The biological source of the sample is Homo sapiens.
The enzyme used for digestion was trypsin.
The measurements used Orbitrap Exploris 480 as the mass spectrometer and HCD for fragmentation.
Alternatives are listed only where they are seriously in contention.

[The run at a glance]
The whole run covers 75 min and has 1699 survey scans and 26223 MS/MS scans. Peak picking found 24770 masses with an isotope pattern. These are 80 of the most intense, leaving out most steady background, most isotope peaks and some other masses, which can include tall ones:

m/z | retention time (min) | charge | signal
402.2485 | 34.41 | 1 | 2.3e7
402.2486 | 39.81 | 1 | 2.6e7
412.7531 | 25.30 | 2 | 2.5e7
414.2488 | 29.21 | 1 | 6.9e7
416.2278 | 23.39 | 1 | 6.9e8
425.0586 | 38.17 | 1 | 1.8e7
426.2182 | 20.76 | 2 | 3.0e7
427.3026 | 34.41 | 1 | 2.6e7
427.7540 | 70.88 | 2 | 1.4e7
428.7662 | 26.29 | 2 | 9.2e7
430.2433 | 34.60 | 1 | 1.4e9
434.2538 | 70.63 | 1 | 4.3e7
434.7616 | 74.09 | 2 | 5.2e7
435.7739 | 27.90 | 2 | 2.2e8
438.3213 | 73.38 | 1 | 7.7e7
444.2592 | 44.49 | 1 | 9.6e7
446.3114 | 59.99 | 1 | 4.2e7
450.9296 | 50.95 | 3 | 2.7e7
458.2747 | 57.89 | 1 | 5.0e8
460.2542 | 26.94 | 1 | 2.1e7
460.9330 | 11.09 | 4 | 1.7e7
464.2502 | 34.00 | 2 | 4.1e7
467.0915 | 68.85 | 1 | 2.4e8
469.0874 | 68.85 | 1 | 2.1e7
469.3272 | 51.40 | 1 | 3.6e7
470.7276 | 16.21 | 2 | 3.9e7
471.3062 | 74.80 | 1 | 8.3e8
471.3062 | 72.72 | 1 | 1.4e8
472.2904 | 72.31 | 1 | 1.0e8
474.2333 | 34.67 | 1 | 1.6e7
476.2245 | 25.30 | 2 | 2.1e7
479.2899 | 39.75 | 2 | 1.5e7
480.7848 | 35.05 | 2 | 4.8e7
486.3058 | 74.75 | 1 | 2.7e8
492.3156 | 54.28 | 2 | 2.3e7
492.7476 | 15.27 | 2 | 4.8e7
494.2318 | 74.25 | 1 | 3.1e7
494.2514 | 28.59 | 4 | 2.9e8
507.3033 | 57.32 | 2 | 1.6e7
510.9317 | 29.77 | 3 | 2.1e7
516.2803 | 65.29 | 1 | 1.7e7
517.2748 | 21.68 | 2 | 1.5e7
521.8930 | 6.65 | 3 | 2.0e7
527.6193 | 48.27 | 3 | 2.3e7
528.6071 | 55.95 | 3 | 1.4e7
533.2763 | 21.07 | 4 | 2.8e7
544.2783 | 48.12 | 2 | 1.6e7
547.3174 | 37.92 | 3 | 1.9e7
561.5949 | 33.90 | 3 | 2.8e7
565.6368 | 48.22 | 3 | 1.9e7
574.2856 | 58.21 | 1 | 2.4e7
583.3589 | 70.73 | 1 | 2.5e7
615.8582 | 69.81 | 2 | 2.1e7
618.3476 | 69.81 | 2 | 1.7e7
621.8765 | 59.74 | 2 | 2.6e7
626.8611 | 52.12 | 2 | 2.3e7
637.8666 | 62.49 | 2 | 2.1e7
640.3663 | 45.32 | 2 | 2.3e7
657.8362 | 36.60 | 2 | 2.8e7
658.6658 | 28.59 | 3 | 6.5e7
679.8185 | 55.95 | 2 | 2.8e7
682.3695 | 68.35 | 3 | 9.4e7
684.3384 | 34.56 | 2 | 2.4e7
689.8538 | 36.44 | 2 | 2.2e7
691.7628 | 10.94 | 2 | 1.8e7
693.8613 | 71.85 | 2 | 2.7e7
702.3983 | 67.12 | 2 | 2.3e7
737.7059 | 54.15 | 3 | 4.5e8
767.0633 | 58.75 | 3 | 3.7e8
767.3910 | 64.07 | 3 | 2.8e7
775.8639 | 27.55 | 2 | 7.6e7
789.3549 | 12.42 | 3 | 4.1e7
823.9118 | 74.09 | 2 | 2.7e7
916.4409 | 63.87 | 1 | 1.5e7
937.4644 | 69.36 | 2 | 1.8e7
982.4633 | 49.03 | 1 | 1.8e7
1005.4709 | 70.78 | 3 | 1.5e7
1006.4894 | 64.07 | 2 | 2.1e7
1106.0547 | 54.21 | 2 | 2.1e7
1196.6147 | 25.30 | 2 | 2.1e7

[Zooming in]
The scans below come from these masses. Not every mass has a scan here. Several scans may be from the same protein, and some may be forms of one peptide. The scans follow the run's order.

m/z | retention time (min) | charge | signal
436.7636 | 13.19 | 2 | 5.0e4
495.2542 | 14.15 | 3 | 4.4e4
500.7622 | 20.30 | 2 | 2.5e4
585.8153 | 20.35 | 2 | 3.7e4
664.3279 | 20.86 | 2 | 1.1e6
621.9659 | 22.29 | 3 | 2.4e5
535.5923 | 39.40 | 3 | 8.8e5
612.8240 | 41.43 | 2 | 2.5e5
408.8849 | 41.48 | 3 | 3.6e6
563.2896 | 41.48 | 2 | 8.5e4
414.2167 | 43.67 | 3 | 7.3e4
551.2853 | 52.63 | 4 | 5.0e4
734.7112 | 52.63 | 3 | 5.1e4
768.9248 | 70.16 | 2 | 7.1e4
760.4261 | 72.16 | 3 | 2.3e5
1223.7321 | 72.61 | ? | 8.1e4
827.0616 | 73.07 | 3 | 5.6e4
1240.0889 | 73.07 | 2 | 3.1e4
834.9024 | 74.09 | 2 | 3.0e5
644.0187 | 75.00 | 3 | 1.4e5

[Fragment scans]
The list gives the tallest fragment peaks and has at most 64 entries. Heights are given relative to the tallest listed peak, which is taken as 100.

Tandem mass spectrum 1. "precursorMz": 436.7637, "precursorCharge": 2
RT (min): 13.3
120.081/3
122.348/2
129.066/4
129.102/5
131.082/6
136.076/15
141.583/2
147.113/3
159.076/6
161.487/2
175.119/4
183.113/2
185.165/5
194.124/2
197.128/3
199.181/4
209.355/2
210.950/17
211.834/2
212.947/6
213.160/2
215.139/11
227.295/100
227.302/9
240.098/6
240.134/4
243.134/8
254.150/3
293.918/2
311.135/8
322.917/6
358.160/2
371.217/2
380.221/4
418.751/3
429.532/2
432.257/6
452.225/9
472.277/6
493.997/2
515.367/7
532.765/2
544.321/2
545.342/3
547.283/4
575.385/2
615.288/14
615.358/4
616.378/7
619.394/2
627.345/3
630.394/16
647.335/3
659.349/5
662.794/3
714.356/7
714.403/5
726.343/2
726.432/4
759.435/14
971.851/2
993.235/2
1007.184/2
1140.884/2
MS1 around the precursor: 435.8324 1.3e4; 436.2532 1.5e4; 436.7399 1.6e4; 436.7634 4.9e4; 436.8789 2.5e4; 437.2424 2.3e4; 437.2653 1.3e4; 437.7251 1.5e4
Annotation: 147.113 y1 +K, 515.367 y4 +LRV, 630.394 y5 +D, 759.435 y6 +E, 380.221 y6^2+, 243.134 b2 +LE, 358.160 b3 +D, 627.345 b5 +LR, 129.102 y1-18, 371.217 y6-18^2+, 215.139 a2
Assignment: LEDLRVK [0.95]
Source protein: Selenoprotein P (SELENOP, P49908)

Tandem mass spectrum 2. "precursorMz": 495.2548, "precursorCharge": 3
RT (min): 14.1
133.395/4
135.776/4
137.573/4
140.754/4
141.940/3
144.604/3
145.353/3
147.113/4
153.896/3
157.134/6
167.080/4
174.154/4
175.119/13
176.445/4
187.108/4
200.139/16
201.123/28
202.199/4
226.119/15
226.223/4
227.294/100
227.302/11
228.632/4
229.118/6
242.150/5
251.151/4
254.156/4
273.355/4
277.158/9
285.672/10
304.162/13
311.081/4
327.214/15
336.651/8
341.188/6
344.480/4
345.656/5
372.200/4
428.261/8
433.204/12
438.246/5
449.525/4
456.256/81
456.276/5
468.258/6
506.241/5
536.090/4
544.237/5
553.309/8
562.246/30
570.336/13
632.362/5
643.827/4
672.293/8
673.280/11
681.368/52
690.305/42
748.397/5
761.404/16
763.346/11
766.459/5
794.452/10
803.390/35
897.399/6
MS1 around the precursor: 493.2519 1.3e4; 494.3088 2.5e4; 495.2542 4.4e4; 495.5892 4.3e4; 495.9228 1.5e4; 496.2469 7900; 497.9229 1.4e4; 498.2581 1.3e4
Annotation: 175.119 y1 +R, 304.162 y2 +E, 433.204 y3 +E, 562.246 y4 +E, 690.305 y5 +Q, 345.656 y5^2+, 803.390 y6 +L, 327.214 b3 +RAV, 456.256 b4 +E, 228.632 b4^2+, 553.309 b5 +P, 277.158 b5^2+, 681.368 b6 +Q, 341.188 b6^2+, 794.452 b7 +L, 544.237 y4-18, 672.293 y5-18, 673.280 y5-17, 336.651 y5-18^2+, 506.241 y8-17^2+, 438.246 b4-18, 428.261 a4, 766.459 a7, 201.123 VE-28 internal, 226.119 PQ internal, 229.118 VE internal, 242.150 QL internal
Assignment: RAVEPQLQEEER [0.99]
Source protein: Phospholipid transfer protein (PLTP, P55058)

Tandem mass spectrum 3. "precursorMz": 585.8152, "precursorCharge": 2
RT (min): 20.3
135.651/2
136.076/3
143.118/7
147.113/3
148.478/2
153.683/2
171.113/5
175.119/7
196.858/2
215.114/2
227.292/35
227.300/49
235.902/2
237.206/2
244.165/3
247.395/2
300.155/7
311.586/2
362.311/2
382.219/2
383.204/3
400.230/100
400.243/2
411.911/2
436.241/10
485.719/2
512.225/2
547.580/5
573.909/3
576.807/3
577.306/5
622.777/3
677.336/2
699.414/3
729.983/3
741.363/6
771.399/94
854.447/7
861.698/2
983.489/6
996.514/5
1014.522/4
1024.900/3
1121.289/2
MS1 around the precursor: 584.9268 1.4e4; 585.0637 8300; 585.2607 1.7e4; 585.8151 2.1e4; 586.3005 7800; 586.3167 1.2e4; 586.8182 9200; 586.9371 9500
Annotation: 175.119 y1 +R, 400.230 y4 +PAG, 436.241 y8^2+, 171.113 b2 +GL, 300.155 b3 +E, 771.399 b7, 996.514 b10 +PAG, 215.114 y2-17, 382.219 y4-18, 383.204 y4-17, 741.363 y7-17, 854.447 y8-17, 983.489 y9-17, 143.118 a2, 576.807 precursor-18^2+, 577.306 precursor-17^2+
Assignment: GLELSRDPAGR [0.80]
Source protein: Phospholipid transfer protein (PLTP, P55058), if the peptide is right

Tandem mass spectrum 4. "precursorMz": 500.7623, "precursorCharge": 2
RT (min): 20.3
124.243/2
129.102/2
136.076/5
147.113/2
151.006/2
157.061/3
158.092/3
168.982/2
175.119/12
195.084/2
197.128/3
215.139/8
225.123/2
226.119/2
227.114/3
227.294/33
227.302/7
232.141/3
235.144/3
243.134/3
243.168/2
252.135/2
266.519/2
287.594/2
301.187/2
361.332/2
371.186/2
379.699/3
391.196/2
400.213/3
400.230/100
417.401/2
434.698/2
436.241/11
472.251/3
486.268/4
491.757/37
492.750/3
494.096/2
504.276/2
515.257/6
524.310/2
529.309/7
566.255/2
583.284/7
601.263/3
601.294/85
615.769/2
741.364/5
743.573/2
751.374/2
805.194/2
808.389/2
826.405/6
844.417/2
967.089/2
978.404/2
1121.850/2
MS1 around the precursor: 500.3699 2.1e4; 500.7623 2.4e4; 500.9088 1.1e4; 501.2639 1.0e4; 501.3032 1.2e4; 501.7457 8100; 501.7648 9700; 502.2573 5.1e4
Annotation: 175.119 y1 +R, 232.141 y2 +G, 400.230 y4 +PA, 515.257 y5 +D, 379.699 y7^2+ +SR, 436.241 y8^2+ +L, 243.134 b2 +EL, 486.268 b4 +SR, 601.294 b5 +D, 826.405 b8 +PAG, 158.092 y1-17, 741.364 y7-17, 371.186 y7-17^2+, 225.123 b2-18, 583.284 b5-18, 751.374 b7-18, 808.389 b8-18, 215.139 a2, 491.757 precursor-18^2+, 226.119 PAG internal, 472.251 LSRD internal
Assignment: ELSRDPAGR [0.99]
Source protein: Phospholipid transfer protein (PLTP, P55058)

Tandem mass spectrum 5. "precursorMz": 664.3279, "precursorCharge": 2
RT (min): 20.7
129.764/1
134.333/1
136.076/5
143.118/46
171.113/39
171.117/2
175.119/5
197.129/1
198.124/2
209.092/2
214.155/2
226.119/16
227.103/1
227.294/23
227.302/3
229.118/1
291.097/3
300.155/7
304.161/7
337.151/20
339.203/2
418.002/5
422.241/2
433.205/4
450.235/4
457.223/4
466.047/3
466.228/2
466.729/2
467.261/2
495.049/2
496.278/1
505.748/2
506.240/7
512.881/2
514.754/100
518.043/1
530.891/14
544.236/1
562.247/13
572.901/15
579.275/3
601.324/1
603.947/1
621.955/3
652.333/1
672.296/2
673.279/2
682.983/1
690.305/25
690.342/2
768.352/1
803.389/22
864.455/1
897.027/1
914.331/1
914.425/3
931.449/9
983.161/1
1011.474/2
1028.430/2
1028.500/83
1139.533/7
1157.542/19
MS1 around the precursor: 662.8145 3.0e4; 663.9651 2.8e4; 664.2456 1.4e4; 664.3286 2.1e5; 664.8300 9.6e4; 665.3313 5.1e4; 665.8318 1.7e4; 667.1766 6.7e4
Against scan 2, the neutral mass is about 156.10 Da lighter. The peaks in common include that scan's y1, y2, y3, y4, y5 and y6. Moved by the same mass: scan 2's b3 to 171.113 (b2 here), b4 to 300.155 (b3 here).
Annotation: 175.119 y1 +R, 304.161 y2 +E, 433.205 y3 +E, 562.247 y4 +E, 690.305 y5 +Q, 803.389 y6 +L, 931.449 y7 +Q, 466.228 y7^2+, 1028.500 y8 +P, 514.754 y8^2+, 1157.542 y9 +E, 579.275 y9^2+, 171.113 b2 +AV, 300.155 b3 +E, 544.236 y4-18, 672.296 y5-18, 673.279 y5-17, 914.425 y7-17, 457.223 y7-18^2+, 1011.474 y8-17, 505.748 y8-18^2+, 506.240 y8-17^2+, 1139.533 y9-18, 143.118 a2, 198.124 PQ-28 internal, 209.092 EP-18 internal, 226.119 PQ internal, 227.103 EP internal, 229.118 VE internal, 339.203 PQL internal, 467.261 PQLQ internal, 466.729 y7^2+ isotope
Assignment: AVEPQLQEEER [0.99]
Source protein: Phospholipid transfer protein (PLTP, P55058)

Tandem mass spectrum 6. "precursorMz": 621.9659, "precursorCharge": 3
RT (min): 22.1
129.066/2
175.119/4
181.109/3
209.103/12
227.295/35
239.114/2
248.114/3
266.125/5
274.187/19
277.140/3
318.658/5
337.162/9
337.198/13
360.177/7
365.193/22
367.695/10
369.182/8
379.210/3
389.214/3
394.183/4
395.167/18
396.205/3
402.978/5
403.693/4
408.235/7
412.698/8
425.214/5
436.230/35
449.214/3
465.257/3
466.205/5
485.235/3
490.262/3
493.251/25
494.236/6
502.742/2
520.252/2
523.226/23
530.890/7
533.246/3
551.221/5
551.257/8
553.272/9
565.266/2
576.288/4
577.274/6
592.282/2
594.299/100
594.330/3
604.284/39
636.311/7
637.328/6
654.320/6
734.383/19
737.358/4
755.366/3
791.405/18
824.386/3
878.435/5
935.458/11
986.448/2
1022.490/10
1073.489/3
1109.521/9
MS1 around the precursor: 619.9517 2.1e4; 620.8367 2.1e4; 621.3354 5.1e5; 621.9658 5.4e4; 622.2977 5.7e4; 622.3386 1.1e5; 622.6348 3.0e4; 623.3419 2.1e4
Annotation: 175.119 y1 +R, 274.187 y2 +V, 389.214 y3 +D, 490.262 y4 +T, 637.328 y5 +F, 734.383 y6 +P, 367.695 y6^2+, 791.405 y7 +G, 396.205 y7^2+, 878.435 y8 +S, 935.458 y9 +G, 1022.490 y10 +S, 1109.521 y11 +S, 239.114 b2 +HT, 425.214 b4 +SV, 553.272 b5 +Q, 277.140 b5^2+, 654.320 b6 +T, 755.366 b7 +T, 986.448 b10 +SSG, 1073.489 b11 +S, 502.742 y10-18^2+, 636.311 b6-18, 318.658 b6-18^2+, 737.358 b7-18, 369.182 b7-18^2+, 824.386 b8-18, 412.698 b8-18^2+
Assignment: HTSVQTTSSGSGPFTDVR [0.99]
Source protein: Fibronectin (FN1, P02751)

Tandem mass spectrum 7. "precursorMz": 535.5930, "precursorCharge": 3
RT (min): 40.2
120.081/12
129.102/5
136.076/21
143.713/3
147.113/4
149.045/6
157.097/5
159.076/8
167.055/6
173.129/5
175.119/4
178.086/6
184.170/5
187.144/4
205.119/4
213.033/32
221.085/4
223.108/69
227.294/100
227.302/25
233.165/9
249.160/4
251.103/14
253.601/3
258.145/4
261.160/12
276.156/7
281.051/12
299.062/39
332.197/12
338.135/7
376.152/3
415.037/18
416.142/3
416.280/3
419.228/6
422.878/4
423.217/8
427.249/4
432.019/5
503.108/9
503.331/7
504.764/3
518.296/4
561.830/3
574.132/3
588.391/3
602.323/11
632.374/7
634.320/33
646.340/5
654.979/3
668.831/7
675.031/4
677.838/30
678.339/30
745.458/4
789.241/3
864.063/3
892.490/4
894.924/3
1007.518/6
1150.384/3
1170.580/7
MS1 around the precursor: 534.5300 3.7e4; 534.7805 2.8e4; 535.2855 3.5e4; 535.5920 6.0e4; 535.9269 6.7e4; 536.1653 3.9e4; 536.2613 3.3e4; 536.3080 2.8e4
Annotation: 147.113 y1 +K, 503.331 y4 +SIR, 632.374 y5 +E, 745.458 y6 +L, 892.490 y7 +M(+15.99), 1007.518 y8 +D, 1170.580 y9 +Y, 634.320 y10^2+ +P, 423.217 y10^3+, 677.838 y11^2+ +S, 251.103 b2 +SY, 338.135 b3 +S, 129.102 y1-18, 602.323 y10-64^2+, 668.831 y11-18^2+, 223.108 a2, 376.152 PYD internal, 136.076 imm Y, 678.339 y11^2+ isotope
Assignment: SYSPYDM(+15.99)LESIRK [0.99]
Source protein: Annexin A2 (ANXA2, P07355) (or a close relative)

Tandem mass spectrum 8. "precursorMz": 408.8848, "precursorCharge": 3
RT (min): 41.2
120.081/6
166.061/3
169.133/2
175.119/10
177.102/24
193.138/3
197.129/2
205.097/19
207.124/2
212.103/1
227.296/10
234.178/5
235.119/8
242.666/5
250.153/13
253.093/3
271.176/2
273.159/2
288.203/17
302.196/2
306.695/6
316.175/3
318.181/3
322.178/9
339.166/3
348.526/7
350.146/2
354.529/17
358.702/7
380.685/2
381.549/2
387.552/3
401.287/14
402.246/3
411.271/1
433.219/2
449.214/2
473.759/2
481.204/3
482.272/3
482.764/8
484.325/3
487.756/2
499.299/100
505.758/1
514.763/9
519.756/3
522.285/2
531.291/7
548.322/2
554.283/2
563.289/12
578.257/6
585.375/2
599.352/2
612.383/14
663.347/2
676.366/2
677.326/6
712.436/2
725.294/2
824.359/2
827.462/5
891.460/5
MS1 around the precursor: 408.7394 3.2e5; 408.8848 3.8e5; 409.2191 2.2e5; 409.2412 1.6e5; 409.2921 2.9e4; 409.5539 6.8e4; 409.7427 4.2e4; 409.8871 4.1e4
Annotation: 175.119 y1 +R, 288.203 y2 +L, 401.287 y3 +L, 548.322 y4 +M(+15.99), 663.347 y5 +D, 891.460 y7 +DL, 514.763 y8^2+ +H, 563.289 y9^2+ +P, 197.129 b2 +VP, 449.214 b4 +HD, 677.326 b6 +LD, 339.166 b6^2+, 824.359 b7 +M(+15.99), 271.176 y2-17, 484.325 y4-64, 531.291 y4-17, 599.352 y5-64, 712.436 y6-64, 827.462 y7-64, 482.764 y8-64^2+, 505.758 y8-18^2+, 554.283 y9-18^2+, 316.175 b3-18, 169.133 a2, 387.552 precursor-64^3+, 350.146 PHD internal, 481.204 HDLD internal, 578.257 PHDLD internal, 725.294 PHDLDM(+15.99) internal
Assignment: VPHDLDM(+15.99)LLR [0.99]
Source protein: Phospholipid transfer protein (PLTP, P55058)
Further peaks fit a co-eluting peptide: GFIPNIR (2+), giving 205.097 b2, 318.181 b3, 402.246 y3, 499.299 y4, 612.383 y5

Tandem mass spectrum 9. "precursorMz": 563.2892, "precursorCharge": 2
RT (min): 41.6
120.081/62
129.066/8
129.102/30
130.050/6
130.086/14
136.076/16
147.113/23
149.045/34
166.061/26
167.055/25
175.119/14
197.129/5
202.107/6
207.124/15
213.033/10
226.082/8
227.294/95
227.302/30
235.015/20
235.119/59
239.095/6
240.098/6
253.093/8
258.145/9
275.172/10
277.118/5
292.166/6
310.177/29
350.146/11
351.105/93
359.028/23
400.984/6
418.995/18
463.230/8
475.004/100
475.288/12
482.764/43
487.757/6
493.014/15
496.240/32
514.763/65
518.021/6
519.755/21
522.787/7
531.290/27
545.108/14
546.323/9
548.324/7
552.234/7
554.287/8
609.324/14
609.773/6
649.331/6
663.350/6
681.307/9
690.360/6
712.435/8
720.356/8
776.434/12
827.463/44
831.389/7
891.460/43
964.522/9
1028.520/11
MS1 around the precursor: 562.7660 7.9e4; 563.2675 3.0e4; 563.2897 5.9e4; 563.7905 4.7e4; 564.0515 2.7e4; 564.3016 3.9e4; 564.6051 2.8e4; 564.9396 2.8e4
Against scan 8, the neutral mass is about 99.07 Da lighter. The two peak together, so the shorter may have broken off the longer in the ion source. The peaks in common include scan 8's y1, y4, y5, y7 and y8^2+. Moved by the same mass: scan 8's b4 to 350.146 (b3 here).
Annotation: 175.119 y1 +R, 548.324 y4 +M(+15.99)LL, 663.350 y5 +D, 776.434 y6 +L, 891.460 y7 +D, 1028.520 y8 +H, 514.763 y8^2+, 235.119 b2 +PH, 350.146 b3 +D, 463.230 b4 +L, 712.435 y6-64, 827.463 y7-64, 964.522 y8-64, 482.764 y8-64^2+, 207.124 a2, 531.290 precursor-64^2+, 554.287 precursor-18^2+
Assignment: PHDLDM(+15.99)LLR [0.99]
Source protein: Phospholipid transfer protein (PLTP, P55058)

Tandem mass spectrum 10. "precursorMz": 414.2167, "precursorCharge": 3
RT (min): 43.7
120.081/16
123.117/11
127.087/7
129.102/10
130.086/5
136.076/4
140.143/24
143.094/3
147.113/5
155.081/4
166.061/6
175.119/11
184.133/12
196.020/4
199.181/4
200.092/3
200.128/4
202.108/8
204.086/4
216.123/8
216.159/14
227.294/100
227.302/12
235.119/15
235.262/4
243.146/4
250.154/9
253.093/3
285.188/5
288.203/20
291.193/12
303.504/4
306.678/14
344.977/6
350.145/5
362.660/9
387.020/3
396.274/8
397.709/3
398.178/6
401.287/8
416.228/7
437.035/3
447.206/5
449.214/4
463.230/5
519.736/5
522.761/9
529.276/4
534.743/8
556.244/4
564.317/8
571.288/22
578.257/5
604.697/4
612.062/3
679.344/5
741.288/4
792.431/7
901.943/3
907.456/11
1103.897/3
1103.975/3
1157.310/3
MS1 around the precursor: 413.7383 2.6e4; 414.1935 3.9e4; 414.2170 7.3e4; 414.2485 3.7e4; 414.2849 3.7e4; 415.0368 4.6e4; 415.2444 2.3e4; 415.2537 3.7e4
Against scan 8, this peptide measures about 16.00 Da heavier. Recurring here: that scan's b4, y1, y2 and y3. Moved by the same mass, divided by the ion's charge: that scan's y4 to 564.317, y5 to 679.344, y7 to 907.456, y8^2+ to 522.761, y9^2+ to 571.288.
Annotation: 175.119 y1 +R, 288.203 y2 +L, 401.287 y3 +L, 564.317 y4 +M(+31.99), 679.344 y5 +D, 792.431 y6 +L, 907.456 y7 +D, 522.761 y8^2+ +H, 571.288 y9^2+ +P, 449.214 b4
Assignment: VPHDLDM(+31.99)LLR [0.90]
Source protein: Phospholipid transfer protein (PLTP, P55058)

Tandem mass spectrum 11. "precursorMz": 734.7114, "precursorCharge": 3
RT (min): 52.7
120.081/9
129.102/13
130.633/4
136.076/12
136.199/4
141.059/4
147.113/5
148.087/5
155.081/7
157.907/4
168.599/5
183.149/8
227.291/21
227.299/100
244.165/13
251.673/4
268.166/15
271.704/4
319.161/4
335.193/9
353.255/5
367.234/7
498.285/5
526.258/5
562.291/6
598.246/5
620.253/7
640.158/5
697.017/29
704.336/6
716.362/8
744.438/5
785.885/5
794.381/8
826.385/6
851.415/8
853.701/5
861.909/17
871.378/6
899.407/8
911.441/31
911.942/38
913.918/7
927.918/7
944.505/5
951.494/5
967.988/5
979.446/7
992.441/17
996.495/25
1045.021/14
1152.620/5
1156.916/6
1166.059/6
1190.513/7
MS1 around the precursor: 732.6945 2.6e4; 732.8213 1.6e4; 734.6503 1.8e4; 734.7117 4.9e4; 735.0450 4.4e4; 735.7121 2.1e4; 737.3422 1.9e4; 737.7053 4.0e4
Annotation: 147.113 y1 +K, 704.336 y6, 826.385 y14^2+, 861.909 y15^2+ +A, 911.441 y16^2+ +V, 967.988 y17^2+ +I, 996.495 y18^2+ +G, 1045.021 y19^2+ +P, 697.017 y19^3+, 268.166 b3 +LPG, 562.291 b11^2+, 129.102 y1-18, 183.149 a2, 367.234 PGIV internal, 120.081 imm F, 136.076 imm Y, 911.942 y16^2+ isotope
Assignment: LPGIVAEGRDDLYVSDAFHK [0.90]
Source protein: Antithrombin-III (SERPINC1, P01008)

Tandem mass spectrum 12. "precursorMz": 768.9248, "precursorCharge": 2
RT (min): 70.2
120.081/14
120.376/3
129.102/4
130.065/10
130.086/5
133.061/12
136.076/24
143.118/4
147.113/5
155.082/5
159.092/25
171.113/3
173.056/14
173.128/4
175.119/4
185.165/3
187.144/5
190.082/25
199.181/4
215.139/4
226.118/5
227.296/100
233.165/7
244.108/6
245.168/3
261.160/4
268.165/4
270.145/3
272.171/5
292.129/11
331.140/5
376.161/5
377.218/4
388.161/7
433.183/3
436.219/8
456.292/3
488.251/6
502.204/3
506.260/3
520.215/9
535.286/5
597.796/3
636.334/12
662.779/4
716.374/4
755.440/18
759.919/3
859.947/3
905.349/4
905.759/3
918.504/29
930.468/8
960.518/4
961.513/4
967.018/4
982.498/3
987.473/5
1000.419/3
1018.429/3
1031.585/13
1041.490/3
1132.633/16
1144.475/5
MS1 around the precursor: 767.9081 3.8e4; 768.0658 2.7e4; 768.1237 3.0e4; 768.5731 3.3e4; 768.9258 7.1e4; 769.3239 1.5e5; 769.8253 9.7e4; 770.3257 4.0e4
Annotation: 175.119 y1 +R, 272.171 y2 +P, 456.292 y4 +AL, 755.440 y7 +GIE, 918.504 y8 +Y, 1031.585 y9 +L, 1132.633 y10 +T, 292.129 b3 +AGY, 506.260 b5 +LT, 488.251 b5-18, 759.919 precursor-18^2+, 136.076 imm Y
Assignment: AGYLTLYGIEALPR [0.99]
Source protein: Prostacyclin synthase (PTGIS, Q16647)

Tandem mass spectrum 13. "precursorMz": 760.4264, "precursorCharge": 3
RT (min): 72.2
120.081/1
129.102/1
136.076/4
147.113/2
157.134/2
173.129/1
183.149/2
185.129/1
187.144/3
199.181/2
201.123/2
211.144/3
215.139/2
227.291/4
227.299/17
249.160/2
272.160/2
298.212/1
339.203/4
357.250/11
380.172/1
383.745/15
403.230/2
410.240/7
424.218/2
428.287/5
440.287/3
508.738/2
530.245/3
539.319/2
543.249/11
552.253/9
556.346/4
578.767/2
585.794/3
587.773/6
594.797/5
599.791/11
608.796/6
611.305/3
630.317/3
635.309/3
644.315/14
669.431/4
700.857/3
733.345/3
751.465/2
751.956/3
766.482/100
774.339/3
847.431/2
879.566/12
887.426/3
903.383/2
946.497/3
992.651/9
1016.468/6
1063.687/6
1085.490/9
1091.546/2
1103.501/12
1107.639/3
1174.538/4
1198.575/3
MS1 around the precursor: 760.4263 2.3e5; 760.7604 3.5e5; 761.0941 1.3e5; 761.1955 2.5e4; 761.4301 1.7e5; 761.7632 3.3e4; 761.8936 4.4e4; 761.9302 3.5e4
Annotation: 147.113 y1 +K, 357.250 y3 +PL, 428.287 y4 +A, 556.346 y5 +Q, 669.431 y6 +L, 766.482 y7 +P, 383.745 y7^2+, 879.566 y8 +I, 440.287 y8^2+, 992.651 y9 +L, 1063.687 y10 +A, 774.339 b7, 887.426 b8 +L, 1016.468 b9 +E, 508.738 b9^2+, 1103.501 b10 +S, 552.253 b10^2+, 608.796 b11^2+ +L, 644.315 b12^2+ +A, 700.857 b13^2+ +L, 129.102 y1-18, 539.319 y5-17, 1085.490 b10-18, 543.249 b10-18^2+, 1198.575 b11-18, 599.791 b11-18^2+, 635.309 b12-18^2+, 249.160 a2, 157.134 AL-28 internal, 173.129 SL-28 internal, 183.149 IP-28 internal, 185.129 AL internal, 201.123 SL internal, 211.144 IP internal, 272.160 SAL internal, 298.212 LAL internal, 339.203 PLQ internal, 410.240 PLQA internal, 136.076 imm Y
Assignment: IYSN(+0.98)HSALESLALIPLQAPLK [0.90]
Source protein: Phospholipid transfer protein (PLTP, P55058)

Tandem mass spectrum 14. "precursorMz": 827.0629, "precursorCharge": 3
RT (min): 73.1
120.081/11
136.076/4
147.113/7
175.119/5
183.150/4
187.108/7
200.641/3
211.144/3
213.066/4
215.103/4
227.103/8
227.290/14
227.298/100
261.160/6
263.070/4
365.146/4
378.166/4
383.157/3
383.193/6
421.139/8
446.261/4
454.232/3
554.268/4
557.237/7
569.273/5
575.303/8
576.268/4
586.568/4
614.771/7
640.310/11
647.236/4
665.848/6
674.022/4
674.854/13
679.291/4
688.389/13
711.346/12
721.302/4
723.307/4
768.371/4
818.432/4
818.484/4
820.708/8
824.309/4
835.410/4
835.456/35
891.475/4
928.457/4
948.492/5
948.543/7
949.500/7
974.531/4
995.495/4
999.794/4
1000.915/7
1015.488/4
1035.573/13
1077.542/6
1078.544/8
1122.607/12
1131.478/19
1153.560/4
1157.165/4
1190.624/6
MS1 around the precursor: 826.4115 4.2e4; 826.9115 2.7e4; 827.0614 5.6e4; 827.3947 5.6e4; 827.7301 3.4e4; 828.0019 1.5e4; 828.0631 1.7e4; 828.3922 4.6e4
Annotation: 147.113 y1 +K, 446.261 y4 +DAI, 575.303 y5 +E, 688.389 y6 +I, 835.456 y7 +F, 948.543 y8 +I, 1035.573 y9 +S, 1122.607 y10 +S, 674.854 y12^2+ +PE, 211.144 b2 +PL, 383.193 b4 +GD, 569.273 b5 +W, 640.310 b6 +A, 711.346 b7 +A, 768.371 b8 +G, 1131.478 b11 +TM(+15.99)D, 818.432 y7-17, 665.848 y12-18^2+, 183.150 a2, 421.139 GTM(+15.99)D internal, 120.081 imm F
Assignment: PLGDWAAGTM(+15.99)DPESSIFIEDAIK [0.99]
Source protein: Apolipoprotein L1 (APOL1, O14791)

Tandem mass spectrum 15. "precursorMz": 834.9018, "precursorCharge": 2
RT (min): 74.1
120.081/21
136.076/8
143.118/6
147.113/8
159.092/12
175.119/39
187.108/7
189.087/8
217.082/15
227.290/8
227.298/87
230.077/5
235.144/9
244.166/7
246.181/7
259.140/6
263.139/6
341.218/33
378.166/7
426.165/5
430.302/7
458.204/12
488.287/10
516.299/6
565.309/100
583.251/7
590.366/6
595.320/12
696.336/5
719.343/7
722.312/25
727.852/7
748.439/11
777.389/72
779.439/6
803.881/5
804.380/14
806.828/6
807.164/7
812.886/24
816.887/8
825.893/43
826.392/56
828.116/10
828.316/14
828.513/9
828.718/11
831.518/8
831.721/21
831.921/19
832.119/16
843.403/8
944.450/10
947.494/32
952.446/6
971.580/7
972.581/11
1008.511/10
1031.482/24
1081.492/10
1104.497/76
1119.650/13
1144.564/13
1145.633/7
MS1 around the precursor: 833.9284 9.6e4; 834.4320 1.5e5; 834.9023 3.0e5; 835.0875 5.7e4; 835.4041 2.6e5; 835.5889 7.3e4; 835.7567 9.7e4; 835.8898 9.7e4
Annotation: 175.119 y1 +R, 583.251 y5, 696.336 y6 +I, 843.403 y7 +F, 944.450 y8 +T, 1031.482 y9 +S, 1144.564 y10 +L, 263.139 b2 +VY, 378.166 b3 +D, 826.392 b7, 235.144 a2, 825.893 precursor-18^2+, 426.165 YDF internal, 120.081 imm F, 136.076 imm Y
Assignment: VYDFLSTFITSGM(+31.99)R [0.85]
Source protein: Phospholipid transfer protein (PLTP, P55058)

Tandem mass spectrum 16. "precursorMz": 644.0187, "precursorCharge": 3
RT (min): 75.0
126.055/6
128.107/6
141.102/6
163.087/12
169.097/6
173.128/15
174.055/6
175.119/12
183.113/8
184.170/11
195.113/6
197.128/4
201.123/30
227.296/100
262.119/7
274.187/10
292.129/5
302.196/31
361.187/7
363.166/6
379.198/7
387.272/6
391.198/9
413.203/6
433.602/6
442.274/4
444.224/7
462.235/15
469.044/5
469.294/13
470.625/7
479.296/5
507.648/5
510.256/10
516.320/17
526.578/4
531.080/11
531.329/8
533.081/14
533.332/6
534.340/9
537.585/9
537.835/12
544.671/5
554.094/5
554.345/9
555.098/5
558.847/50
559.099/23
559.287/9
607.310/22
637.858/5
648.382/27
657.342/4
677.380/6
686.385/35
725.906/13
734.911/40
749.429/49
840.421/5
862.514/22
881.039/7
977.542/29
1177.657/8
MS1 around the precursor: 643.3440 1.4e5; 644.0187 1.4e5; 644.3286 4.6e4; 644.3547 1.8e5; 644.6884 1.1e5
Annotation: 175.119 y1 +R, 274.187 y2 +V, 387.272 y3 +L, 534.340 y4 +F, 648.382 y5 +N, 749.429 y6 +T, 862.514 y7 +L, 977.542 y8 +D, 1177.657 y10 +SI, 637.858 y11^2+ +P, 686.385 y12^2+ +P, 734.911 y13^2+ +P, 201.123 b2 +VT, 391.198 b3 +W(+3.99), 462.235 b4 +A, 559.287 b5 +P, 840.421 b8 +PPS, 677.380 y12-18^2+, 725.906 y13-18^2+, 183.113 b2-18, 444.224 b4-18, 173.128 a2, 141.102 AP-28 internal, 169.097 AP internal, 195.113 PP internal, 262.119 W(+3.99)A internal, 292.129 TW(+3.99) internal, 363.166 TW(+3.99)A internal, 379.198 PPPS internal, 413.203 PSID internal, 510.256 PPSID internal, 607.310 PPPSID internal
Assignment: VTW(+3.99)APPPSIDLTNFLVR [0.90]
Source protein: Fibronectin (FN1, P02751)

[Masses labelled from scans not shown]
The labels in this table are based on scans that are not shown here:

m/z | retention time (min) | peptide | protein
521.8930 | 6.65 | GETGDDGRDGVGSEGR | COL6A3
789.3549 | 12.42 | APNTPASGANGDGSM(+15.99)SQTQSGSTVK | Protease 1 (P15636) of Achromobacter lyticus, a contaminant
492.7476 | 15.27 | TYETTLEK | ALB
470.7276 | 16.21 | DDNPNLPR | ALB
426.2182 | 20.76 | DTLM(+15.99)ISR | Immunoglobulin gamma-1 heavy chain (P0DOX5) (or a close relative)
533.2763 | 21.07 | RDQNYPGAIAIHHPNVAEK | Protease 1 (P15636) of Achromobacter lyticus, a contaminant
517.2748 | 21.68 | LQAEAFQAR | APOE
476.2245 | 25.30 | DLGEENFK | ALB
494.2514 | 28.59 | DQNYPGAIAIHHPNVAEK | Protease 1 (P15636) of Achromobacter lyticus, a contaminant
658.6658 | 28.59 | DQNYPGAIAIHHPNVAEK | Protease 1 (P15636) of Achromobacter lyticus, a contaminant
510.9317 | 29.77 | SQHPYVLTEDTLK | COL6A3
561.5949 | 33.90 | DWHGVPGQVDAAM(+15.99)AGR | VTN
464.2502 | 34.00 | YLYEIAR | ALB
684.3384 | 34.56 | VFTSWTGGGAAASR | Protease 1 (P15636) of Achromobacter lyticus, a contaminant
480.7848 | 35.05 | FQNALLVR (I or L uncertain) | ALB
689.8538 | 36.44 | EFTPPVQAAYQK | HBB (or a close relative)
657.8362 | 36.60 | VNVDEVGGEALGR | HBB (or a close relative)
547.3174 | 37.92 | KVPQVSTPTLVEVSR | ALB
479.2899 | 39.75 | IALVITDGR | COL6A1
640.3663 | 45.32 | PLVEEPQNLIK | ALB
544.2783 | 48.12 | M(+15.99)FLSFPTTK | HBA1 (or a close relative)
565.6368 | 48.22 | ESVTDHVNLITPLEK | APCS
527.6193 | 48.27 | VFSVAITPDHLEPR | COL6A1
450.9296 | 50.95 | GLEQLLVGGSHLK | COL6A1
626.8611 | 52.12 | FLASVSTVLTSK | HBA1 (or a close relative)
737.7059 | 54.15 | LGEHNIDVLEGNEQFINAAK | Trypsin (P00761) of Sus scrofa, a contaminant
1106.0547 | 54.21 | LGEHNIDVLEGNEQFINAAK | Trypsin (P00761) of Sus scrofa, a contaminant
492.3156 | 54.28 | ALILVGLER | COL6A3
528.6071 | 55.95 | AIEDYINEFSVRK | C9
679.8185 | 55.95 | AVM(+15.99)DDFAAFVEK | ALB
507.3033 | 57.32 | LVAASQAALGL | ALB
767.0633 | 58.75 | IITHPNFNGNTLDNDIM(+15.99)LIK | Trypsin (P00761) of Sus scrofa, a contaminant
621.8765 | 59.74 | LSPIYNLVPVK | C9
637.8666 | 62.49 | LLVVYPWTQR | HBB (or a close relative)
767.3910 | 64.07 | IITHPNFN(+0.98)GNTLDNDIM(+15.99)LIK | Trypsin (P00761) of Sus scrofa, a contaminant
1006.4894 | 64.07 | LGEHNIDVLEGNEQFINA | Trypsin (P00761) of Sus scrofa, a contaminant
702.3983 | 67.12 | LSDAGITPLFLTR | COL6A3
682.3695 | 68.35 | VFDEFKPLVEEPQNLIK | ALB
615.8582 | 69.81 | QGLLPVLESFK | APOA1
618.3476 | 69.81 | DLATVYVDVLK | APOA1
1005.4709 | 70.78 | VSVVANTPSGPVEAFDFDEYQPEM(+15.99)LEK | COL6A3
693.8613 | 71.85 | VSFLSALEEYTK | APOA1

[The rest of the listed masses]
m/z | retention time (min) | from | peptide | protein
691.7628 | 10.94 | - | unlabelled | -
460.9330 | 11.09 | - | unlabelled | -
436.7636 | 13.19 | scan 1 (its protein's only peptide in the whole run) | LEDLRVK | SELENOP (rests on one peptide)
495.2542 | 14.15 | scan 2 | RAVEPQLQEEER | PLTP
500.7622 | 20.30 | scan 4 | ELSRDPAGR | PLTP
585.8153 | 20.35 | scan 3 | GLELSRDPAGR (uncertain) | PLTP, if the peptide is right
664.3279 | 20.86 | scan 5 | AVEPQLQEEER | PLTP
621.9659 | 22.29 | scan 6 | HTSVQTTSSGSGPFTDVR | FN1
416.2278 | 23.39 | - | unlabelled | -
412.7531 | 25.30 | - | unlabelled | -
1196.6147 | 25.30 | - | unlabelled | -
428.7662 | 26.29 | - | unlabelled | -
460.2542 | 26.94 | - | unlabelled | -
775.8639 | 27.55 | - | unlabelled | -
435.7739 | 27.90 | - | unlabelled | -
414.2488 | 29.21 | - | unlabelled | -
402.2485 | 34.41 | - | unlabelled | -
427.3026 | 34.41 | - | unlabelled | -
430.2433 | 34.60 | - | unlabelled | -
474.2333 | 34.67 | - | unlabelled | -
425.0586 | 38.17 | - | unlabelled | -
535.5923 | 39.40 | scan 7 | SYSPYDM(+15.99)LESIRK | ANXA2 (or a close relative)
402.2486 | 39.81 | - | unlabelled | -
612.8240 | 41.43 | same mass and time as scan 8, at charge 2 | VPHDLDM(+15.99)LLR | PLTP
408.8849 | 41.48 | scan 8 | VPHDLDM(+15.99)LLR | PLTP
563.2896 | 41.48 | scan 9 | PHDLDM(+15.99)LLR | PLTP
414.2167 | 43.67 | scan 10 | VPHDLDM(+31.99)LLR | PLTP
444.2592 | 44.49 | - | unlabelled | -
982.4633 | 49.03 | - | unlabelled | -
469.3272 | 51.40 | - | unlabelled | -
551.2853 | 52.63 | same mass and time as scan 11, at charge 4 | LPGIVAEGRDDLYVSDAFHK | SERPINC1
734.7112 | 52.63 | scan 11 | LPGIVAEGRDDLYVSDAFHK | SERPINC1
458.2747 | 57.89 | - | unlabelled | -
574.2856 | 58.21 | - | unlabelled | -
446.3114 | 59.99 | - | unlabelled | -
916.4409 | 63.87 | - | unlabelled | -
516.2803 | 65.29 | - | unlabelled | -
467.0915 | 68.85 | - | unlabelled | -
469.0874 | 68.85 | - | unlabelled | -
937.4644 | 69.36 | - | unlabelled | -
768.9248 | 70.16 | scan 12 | AGYLTLYGIEALPR | PTGIS
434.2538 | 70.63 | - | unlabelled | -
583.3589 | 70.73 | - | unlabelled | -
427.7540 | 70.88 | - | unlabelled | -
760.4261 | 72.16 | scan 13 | IYSN(+0.98)HSALESLALIPLQAPLK | PLTP
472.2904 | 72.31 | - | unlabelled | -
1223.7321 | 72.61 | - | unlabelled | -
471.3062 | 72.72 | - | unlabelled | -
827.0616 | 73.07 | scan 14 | PLGDWAAGTM(+15.99)DPESSIFIEDAIK | APOL1
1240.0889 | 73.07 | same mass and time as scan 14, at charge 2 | PLGDWAAGTM(+15.99)DPESSIFIEDAIK | APOL1
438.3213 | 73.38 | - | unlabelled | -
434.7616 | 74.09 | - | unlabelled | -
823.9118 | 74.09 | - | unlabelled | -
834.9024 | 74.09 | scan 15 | VYDFLSTFITSGM(+31.99)R | PLTP
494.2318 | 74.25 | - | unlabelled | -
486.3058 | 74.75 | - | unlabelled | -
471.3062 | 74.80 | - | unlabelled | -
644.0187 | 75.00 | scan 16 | VTW(+3.99)APPPSIDLTNFLVR | FN1

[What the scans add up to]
- Scans 2, 4, 5, 8, 9, 10, 13 and 15: 7 peptides of Phospholipid transfer protein (PLTP, P55058). These scans cover residues 130-138, 164-177, 251-262, 295-304 and 395-415 of its 493 residues. Scan 3 may belong here too.
- Scans 6 and 16: 2 peptides of Fibronectin (FN1, P02751). These scans cover residues 273-290 and 1376-1392 of its 2477 residues.